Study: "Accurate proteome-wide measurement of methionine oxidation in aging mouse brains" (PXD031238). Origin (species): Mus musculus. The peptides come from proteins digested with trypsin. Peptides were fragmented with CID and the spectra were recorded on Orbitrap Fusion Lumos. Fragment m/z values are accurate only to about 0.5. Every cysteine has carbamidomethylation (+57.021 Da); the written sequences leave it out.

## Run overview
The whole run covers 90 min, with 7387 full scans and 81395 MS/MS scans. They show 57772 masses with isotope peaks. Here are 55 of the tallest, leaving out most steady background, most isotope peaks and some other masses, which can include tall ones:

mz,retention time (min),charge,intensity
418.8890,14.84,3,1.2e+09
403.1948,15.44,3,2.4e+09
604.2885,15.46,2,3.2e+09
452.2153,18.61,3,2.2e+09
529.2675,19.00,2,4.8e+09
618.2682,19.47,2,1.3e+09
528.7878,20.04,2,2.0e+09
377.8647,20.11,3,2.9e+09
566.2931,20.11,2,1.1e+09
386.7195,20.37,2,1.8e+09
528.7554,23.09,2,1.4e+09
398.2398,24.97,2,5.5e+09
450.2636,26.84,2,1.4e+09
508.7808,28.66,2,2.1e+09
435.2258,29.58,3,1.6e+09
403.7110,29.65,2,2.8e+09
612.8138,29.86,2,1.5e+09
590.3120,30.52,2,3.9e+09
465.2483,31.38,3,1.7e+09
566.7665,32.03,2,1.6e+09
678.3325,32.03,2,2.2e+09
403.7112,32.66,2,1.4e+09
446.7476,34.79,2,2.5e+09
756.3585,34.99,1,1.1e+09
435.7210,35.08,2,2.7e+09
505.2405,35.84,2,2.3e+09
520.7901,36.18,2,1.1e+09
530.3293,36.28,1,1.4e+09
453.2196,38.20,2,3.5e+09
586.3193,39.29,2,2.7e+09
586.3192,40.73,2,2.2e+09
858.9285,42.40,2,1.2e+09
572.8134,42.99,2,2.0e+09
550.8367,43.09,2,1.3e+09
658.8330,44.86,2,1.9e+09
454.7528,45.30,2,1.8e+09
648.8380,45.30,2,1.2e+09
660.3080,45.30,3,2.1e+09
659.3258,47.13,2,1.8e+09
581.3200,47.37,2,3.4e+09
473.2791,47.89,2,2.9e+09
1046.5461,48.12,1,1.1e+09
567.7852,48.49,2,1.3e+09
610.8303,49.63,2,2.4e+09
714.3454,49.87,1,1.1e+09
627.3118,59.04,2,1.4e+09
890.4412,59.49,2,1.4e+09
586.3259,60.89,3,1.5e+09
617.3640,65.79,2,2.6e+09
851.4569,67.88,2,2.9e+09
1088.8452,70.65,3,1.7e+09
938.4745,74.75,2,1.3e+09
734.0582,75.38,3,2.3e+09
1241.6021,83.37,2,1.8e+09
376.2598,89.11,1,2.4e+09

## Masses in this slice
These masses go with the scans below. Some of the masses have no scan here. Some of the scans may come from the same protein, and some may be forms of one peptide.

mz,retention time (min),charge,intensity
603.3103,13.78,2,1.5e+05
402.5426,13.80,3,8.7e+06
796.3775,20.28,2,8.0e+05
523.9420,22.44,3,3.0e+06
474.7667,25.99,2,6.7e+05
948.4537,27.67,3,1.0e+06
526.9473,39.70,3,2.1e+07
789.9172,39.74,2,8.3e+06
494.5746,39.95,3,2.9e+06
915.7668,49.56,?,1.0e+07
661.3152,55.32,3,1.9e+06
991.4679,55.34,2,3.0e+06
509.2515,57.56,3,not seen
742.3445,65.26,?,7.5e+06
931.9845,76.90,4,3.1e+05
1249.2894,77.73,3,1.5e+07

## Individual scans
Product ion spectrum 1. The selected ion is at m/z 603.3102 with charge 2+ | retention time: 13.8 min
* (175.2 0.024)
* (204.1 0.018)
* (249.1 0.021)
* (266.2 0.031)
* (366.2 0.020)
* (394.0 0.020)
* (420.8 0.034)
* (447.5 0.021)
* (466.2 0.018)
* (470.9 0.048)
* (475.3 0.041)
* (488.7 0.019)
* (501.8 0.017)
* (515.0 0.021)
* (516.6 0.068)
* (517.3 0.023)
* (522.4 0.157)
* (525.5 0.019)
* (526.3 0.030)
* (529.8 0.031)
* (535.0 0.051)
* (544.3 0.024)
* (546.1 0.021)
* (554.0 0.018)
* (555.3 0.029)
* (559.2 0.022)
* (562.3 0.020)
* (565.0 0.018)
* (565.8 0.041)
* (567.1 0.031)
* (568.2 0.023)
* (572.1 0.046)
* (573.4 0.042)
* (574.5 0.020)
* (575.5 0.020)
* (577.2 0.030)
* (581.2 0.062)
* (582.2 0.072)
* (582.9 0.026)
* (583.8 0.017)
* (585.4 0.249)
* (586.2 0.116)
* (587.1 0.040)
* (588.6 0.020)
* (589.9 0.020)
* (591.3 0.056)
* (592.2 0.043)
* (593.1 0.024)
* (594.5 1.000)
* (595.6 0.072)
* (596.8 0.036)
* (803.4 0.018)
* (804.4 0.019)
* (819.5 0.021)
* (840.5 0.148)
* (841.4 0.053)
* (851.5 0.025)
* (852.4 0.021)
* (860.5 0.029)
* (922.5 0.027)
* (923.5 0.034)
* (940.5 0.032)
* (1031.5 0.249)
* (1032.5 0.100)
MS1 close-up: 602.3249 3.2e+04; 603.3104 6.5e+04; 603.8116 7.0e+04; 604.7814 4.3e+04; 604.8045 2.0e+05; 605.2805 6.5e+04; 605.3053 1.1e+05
Ranking:
1. HQAGPATRPDR	99%
Source protein: Protein shisa-7 (Shisa7, Q8C3Q5)
Identified fragments: 175.2 y1, 940.5 y9, 266.2 b2, 562.3 b6, 819.5 b8, 1031.5 b10, 851.5 y8-18, 922.5 y9-18, 923.5 y9-17, 249.1 b2-17, 544.3 b6-18, 366.2 a4, 594.5 p-18^2+, 1032.5 b10 isotope

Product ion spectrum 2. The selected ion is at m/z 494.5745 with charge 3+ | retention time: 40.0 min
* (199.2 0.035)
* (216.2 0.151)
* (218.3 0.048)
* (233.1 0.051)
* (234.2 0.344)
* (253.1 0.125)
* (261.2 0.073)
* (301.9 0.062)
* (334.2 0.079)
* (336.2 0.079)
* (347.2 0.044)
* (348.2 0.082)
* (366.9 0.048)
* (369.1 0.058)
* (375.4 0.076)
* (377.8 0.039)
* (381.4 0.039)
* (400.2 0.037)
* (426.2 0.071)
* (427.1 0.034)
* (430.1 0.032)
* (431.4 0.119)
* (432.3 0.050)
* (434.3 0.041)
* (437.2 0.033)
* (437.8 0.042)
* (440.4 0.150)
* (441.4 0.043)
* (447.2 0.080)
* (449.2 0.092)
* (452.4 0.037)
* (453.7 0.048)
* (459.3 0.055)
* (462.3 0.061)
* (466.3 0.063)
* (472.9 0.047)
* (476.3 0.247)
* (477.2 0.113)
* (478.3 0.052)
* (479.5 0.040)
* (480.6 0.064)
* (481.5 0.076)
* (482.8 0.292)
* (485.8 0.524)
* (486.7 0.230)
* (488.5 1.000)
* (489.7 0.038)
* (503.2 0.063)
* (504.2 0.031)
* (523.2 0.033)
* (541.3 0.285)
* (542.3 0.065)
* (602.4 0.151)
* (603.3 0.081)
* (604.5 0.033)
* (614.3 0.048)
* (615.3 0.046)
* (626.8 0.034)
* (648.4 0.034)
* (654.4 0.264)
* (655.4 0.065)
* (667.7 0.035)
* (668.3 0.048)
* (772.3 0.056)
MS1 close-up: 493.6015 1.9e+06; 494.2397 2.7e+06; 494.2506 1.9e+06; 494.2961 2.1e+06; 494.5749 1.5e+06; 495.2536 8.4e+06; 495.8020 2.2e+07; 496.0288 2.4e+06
Ranking:
1. QHSYDTFVDLQK at M+1	95%
Source protein: Glutamate receptor ionotropic, NMDA 2B (Grin2b, Q01097)
Identified fragments: 503.2 y4, 602.4 y5, 440.4 b7^2+, 431.4 b7-18^2+, 488.5 p-18^3+

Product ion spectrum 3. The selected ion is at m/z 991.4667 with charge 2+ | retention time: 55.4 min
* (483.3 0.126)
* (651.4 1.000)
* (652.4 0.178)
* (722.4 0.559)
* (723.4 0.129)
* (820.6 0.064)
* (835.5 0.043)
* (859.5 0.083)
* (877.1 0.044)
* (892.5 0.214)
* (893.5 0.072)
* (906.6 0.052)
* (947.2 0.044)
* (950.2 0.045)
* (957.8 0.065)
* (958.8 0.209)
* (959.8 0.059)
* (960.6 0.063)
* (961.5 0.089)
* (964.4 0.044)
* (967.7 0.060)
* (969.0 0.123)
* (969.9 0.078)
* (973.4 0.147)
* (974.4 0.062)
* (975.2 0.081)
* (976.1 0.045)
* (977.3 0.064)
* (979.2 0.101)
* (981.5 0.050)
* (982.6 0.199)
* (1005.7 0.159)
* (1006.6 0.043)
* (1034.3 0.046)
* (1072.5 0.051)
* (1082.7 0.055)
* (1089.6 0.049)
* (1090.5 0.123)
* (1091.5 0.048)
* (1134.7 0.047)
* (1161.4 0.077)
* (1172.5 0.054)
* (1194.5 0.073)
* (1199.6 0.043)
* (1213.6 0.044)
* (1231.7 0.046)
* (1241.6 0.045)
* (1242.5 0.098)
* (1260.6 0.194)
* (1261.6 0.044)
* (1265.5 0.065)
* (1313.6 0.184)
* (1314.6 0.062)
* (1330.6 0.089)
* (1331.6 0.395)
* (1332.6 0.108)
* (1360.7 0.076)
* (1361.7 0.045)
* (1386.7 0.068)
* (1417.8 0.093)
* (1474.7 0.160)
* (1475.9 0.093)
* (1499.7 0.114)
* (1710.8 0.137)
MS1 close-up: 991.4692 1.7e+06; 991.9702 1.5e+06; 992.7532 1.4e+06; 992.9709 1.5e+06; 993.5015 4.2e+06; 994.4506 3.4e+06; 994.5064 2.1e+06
Ranking:
1. M(ox)DGWGGPEELGLAPAPNPR at M+2	99%
Source protein: Protein shisa-7 (Shisa7, Q8C3Q5)
Identified fragments: 483.3 y4, 651.4 y6, 722.4 y7, 835.5 y8, 892.5 y9, 1005.7 y10, 1134.7 y11, 1360.7 y13, 1417.8 y14, 1474.7 y15, 859.5 y17^2+, 981.5 p-18^2+, 652.4 y6 isotope, 723.4 y7 isotope, 893.5 y9 isotope, 1006.6 y10 isotope, 1361.7 y13 isotope, 1475.9 y15 isotope

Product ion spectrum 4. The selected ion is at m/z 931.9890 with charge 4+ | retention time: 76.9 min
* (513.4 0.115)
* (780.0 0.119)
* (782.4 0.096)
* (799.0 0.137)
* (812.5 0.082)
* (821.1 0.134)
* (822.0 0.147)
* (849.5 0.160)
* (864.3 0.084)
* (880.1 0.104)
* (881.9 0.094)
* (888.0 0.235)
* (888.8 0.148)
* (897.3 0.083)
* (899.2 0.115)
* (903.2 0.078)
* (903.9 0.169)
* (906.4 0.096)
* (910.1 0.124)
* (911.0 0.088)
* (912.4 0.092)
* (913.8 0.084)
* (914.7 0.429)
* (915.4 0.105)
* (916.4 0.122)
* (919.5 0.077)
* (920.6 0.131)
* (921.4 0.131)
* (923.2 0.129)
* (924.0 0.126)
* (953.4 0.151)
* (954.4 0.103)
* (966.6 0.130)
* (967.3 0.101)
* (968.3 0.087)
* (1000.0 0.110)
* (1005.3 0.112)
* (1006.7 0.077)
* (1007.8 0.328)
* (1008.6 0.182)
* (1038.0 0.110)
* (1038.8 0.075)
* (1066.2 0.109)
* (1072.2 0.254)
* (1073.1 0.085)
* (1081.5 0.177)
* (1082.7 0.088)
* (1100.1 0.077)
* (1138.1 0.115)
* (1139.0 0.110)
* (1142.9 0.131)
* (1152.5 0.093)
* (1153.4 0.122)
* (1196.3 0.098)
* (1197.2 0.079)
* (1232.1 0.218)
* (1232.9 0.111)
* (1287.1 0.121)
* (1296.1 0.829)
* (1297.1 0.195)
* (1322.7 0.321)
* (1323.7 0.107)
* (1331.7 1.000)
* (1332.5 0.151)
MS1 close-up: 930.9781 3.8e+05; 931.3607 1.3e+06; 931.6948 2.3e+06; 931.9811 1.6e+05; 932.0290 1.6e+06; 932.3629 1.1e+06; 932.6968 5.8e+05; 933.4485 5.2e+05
Ranking: none found

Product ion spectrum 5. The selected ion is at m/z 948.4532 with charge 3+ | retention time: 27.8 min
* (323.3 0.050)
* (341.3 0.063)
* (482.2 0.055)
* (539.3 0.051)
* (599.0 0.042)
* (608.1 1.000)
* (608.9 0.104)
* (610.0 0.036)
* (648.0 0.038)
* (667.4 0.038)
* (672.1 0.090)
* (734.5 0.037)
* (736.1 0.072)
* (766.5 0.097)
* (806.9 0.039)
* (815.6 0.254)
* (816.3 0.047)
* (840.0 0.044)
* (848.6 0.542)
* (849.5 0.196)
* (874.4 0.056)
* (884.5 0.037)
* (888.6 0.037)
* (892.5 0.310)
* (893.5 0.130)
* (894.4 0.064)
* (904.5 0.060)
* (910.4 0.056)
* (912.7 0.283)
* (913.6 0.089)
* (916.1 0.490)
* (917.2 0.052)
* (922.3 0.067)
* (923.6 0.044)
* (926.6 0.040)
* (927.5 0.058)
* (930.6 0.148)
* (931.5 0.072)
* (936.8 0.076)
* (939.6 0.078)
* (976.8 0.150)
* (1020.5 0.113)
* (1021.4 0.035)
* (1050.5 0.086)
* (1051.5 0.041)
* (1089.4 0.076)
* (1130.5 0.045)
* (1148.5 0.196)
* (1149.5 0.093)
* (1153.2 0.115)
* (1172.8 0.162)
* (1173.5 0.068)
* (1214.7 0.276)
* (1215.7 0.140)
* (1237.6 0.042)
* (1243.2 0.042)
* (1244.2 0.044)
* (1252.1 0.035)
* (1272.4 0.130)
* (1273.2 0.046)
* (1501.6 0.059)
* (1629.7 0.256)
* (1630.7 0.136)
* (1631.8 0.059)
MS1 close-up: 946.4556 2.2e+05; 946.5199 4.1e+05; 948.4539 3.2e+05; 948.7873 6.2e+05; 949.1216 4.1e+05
Ranking:
1. GSGVAQS(ph)PQQQPQQQPPQPQQPTPPK	85%
Source protein: Phosphofurin acidic cluster sorting protein 1 (Pacs1, Q8K212)
Identified fragments: 341.3 y3, 539.3 y5, 892.5 y8, 1214.7 y11, 608.1 y11^2+, 672.1 y12^2+, 736.1 y13^2+, 848.6 y15^2+, 1172.8 y20^2+, 1272.4 y22^2+, 1148.5 b11, 1501.6 b14, 1629.7 b15, 815.6 b15^2+, 1153.2 b21^2+, 482.2 b6-18, 1050.5 b11-98, 1130.5 b11-18, 766.5 b15-98^2+, 927.5 b18-98^2+, 1243.2 b23-18^2+, 912.7 y16^2+ or b17^2+, 976.8 y17^2+ or b18^2+, 1020.5 y9 or b10, 916.1 p-98^3+, 893.5 y8 isotope, 1051.5 b11-98 isotope, 1149.5 b11 isotope, 1215.7 y11 isotope, 1630.7 b15 isotope

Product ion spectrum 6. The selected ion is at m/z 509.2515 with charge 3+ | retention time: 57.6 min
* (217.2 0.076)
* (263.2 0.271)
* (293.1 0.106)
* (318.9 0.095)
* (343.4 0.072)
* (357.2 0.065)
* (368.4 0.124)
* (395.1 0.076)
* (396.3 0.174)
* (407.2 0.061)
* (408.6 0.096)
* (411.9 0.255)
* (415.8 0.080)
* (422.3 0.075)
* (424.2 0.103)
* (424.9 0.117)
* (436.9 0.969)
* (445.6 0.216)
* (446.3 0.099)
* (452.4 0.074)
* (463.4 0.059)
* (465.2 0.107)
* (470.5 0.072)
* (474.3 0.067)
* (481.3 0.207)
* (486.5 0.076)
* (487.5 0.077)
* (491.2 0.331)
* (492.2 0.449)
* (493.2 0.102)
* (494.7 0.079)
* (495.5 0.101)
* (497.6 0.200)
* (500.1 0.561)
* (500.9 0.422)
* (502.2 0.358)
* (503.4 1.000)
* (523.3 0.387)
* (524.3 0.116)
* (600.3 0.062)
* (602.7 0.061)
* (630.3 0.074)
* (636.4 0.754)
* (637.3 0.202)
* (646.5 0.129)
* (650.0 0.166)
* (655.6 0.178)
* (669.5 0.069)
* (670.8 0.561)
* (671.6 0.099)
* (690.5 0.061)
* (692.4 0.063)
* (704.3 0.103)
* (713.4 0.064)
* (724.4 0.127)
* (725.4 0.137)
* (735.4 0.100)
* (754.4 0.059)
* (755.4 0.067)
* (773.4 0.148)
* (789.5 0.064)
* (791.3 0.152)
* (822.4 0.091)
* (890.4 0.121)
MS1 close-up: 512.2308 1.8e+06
Ranking:
1. SELTDSASVLDNFK	99%
Source protein: Striatin (Strn, O55106)
Identified fragments: 523.3 y4, 636.4 y5, 318.9 y5^2+, 735.4 y6, 368.4 y6^2+, 822.4 y7, 411.9 y7^2+, 491.2 y9^2+, 655.6 y12^2+, 217.2 b2, 704.3 b7, 791.3 b8, 396.3 b8^2+, 890.4 b9, 445.6 b9^2+, 502.2 b10^2+, 690.5 b13^2+, 646.5 y12-18^2+, 773.4 b8-18, 436.9 b9-18^2+, 503.4 p-18^3+, 524.3 y4 isotope, 637.3 y5 isotope

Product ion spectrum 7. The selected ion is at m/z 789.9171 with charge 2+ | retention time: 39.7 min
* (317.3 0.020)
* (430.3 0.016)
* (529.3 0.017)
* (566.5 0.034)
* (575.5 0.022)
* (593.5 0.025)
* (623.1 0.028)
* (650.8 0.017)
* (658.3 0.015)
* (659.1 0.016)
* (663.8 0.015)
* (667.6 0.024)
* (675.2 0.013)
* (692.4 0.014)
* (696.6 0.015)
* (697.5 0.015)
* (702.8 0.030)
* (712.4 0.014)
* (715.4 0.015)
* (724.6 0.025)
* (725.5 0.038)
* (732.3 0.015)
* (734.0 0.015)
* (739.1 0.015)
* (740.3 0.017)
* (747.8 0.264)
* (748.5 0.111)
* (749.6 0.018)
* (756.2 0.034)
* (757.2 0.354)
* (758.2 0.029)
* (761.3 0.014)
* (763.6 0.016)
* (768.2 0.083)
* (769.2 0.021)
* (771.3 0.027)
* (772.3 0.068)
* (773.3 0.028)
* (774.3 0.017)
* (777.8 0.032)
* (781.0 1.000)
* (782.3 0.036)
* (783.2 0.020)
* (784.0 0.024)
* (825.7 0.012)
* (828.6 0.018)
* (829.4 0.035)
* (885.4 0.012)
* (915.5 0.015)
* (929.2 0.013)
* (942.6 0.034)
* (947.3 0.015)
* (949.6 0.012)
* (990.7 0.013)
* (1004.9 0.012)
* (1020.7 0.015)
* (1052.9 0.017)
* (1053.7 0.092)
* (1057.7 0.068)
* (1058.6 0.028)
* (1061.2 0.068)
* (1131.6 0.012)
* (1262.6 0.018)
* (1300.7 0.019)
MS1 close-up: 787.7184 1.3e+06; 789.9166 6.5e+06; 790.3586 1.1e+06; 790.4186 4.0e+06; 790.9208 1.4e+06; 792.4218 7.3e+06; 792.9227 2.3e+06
Ranking:
1. EM(ox)DKDLNSVVIAVK at M+2	90%
Source protein: Phosphofurin acidic cluster sorting protein 1 (Pacs1, Q8K212)
Identified fragments: 317.3 y3, 829.4 y8, 942.6 y9, 1057.7 y10, 593.5 y11^2+, 724.6 y13^2+, 748.5 b6, 749.6 b6 isotope, 1058.6 y10 isotope

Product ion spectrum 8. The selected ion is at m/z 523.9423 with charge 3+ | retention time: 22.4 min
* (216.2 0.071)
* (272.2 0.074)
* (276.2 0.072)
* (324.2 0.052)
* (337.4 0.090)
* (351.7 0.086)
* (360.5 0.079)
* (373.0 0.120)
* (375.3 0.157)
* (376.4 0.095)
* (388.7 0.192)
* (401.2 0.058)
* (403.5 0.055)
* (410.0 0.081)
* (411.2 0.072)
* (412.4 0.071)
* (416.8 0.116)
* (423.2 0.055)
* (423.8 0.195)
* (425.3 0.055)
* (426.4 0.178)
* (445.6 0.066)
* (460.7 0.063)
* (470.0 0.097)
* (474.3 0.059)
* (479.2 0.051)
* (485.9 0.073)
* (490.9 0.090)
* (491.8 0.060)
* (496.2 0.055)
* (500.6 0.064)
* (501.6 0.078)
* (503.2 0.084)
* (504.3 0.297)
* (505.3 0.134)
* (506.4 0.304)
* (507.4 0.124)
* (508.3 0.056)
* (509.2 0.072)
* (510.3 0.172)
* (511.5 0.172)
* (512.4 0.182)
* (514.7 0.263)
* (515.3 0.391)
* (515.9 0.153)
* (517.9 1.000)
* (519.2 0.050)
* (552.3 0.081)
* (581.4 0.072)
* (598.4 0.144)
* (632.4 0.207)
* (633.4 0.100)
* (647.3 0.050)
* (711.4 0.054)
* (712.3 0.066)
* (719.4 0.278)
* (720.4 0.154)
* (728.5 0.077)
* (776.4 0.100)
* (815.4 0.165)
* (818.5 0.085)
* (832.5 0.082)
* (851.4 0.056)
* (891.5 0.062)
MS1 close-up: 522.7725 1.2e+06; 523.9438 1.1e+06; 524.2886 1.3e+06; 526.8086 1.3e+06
Ranking: unassigned

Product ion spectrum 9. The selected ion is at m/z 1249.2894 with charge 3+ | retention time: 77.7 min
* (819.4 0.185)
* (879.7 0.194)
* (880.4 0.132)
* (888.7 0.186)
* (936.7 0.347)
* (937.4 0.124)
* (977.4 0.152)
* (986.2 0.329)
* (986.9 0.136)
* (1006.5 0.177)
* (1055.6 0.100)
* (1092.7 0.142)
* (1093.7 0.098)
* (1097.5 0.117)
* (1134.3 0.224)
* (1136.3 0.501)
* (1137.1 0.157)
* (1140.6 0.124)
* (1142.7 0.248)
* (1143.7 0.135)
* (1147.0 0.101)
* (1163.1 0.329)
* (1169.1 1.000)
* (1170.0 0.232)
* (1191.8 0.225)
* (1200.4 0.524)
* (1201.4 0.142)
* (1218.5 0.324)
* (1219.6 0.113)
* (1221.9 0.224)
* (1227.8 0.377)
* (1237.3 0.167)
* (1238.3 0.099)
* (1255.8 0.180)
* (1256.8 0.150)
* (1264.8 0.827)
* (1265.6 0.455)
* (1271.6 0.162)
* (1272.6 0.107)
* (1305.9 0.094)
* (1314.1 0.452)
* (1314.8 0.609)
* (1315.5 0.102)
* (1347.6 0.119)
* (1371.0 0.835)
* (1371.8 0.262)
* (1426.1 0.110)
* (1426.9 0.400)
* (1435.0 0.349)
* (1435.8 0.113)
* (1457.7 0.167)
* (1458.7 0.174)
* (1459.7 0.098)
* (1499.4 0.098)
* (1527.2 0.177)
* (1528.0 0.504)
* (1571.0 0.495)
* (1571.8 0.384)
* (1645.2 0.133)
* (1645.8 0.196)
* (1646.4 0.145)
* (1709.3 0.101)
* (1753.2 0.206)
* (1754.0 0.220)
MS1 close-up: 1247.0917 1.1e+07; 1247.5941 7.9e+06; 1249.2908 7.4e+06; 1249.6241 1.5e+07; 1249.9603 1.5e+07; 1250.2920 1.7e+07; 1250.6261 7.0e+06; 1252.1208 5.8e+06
Ranking:
1. LQSQM(ox)SGQQLVEQSNVVLSTLWESHVTQSQVEK at M+2	85%
Source protein: Bifunctional coenzyme A synthase (Coasy, Q9DBL7)
Identified fragments: 819.4 y7, 1055.6 y9, 1142.7 y10, 1271.6 y11, 1457.7 y12, 936.7 y16^2+, 986.2 y17^2+, 1092.7 y19^2+, 1136.3 y20^2+, 1200.4 y21^2+, 1264.8 y22^2+, 1314.1 y23^2+, 1371.0 y24^2+, 1435.0 y25^2+, 1527.2 y27^2+, 937.4 b17^2+, 1237.3 b22^2+, 1571.0 y28^2+ or y13, 1143.7 y10 isotope, 1272.6 y11 isotope, 1458.7 y12 isotope

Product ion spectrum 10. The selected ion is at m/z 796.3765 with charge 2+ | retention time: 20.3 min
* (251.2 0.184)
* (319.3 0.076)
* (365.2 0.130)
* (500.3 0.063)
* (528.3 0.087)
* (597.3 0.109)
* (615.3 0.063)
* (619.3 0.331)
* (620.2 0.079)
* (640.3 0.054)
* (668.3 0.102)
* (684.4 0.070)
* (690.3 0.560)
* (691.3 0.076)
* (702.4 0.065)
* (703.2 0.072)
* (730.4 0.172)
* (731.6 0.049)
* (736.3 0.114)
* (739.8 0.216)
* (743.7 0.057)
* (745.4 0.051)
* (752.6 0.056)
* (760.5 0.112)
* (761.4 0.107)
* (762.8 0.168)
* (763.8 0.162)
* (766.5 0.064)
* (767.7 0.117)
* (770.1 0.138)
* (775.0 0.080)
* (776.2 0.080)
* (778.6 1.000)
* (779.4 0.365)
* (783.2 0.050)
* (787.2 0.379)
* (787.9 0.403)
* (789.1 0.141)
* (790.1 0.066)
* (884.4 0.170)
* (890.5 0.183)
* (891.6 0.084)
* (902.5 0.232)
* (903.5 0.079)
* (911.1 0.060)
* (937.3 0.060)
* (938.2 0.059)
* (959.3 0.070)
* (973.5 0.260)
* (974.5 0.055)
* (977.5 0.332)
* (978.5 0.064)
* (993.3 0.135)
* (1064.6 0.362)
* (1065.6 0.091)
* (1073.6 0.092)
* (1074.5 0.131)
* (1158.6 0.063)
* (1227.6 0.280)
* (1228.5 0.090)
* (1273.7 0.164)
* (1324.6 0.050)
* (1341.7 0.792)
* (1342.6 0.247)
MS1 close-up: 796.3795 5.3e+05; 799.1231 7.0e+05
Ranking:
1. LHNYSSTVAGQN(deam)SGR	95%
Source protein: Glutamate receptor ionotropic, NMDA 2B (Grin2b, Q01097)
Identified fragments: 319.3 y3, 619.3 y6, 690.3 y7, 890.5 y9, 977.5 y10, 1064.6 y11, 1227.6 y12, 1341.7 y13, 739.8 y14^2+, 251.2 b2, 365.2 b3, 528.3 b4, 615.3 b5, 702.4 b6, 902.5 b8, 973.5 b9, 1158.6 b11, 1273.7 b12, 1324.6 y13-17, 597.3 b5-18, 684.4 b6-18, 884.4 b8-18, 500.3 a4, 787.9 p-18^2+, 620.2 y6 isotope, 691.3 y7 isotope, 891.6 y9 isotope, 903.5 b8 isotope, 974.5 b9 isotope, 978.5 y10 isotope, 1065.6 y11 isotope, 1228.5 y12 isotope

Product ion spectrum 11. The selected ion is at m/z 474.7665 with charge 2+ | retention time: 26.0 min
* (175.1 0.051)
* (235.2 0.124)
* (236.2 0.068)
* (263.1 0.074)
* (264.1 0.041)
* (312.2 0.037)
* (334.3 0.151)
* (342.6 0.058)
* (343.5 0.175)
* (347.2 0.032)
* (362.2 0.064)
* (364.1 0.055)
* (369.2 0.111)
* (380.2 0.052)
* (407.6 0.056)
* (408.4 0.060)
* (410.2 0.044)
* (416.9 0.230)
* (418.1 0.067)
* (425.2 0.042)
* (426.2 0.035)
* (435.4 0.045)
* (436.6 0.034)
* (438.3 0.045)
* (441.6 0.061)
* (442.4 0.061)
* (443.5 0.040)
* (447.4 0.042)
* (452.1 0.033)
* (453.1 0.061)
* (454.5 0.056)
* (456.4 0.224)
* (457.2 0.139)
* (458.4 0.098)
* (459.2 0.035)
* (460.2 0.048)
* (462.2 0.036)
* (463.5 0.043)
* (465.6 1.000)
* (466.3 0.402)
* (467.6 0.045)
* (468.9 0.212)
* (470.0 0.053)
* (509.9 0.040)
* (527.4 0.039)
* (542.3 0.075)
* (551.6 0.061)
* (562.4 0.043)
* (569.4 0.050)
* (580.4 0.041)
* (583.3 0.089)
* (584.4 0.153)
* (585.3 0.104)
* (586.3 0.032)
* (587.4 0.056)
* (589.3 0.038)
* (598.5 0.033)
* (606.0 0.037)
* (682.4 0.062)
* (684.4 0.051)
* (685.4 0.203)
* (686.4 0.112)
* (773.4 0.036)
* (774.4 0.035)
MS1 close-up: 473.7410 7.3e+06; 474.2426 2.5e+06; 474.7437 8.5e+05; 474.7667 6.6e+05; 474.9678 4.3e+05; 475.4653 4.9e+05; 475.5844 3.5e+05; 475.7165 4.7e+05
Ranking:
1. EHLLSPPR	99%
Source protein: Protein shisa-7 (Shisa7, Q8C3Q5)
Identified fragments: 175.1 y1, 369.2 y3, 456.4 y4, 569.4 y5, 682.4 y6, 380.2 b3, 580.4 b5, 438.3 y4-18, 362.2 b3-18, 562.4 b5-18, 465.6 p-18^2+

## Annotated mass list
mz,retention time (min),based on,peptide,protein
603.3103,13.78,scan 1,HQAGPATRPDR,Shisa7
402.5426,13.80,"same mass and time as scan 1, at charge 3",HQAGPATRPDR,Shisa7
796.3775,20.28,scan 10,LHNYSSTVAGQN(deam)SGR,Grin2b
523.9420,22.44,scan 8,not assigned,-
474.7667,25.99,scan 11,EHLLSPPR,Shisa7
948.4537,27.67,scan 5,GSGVAQS(ph)PQQQPQQQPPQPQQPTPPK,Pacs1
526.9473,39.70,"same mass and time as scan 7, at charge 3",EM(ox)DKDLNSVVIAVK at M+2,Pacs1
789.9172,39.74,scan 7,EM(ox)DKDLNSVVIAVK at M+2,Pacs1
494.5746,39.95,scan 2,QHSYDTFVDLQK at M+1,Grin2b
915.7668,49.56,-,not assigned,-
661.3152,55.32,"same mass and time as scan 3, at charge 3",M(ox)DGWGGPEELGLAPAPNPR at M+2,Shisa7
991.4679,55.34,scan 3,M(ox)DGWGGPEELGLAPAPNPR at M+2,Shisa7
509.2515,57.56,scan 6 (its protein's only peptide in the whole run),SELTDSASVLDNFK,Strn (rests on one peptide)
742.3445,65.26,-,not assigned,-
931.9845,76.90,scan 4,not assigned,-
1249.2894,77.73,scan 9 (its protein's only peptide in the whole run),LQSQM(ox)SGQQLVEQSNVVLSTLWESHVTQSQVEK at M+2,Coasy (rests on one peptide)

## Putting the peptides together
- Scans 1, 3 and 11: 3 peptides of Protein shisa-7 (Shisa7, Q8C3Q5). These scans cover residues 235-245, 383-401 and 447-454 of its 558 residues.
- Scans 2 and 10: 2 peptides of Glutamate receptor ionotropic, NMDA 2B (Grin2b, Q01097). These scans cover residues 1222-1236 and 1301-1312 of its 1482 residues.
- Scans 5 and 7: 2 peptides of Phosphofurin acidic cluster sorting protein 1 (Pacs1, Q8K212). These scans cover residues 22-47 and 131-144 of its 961 residues.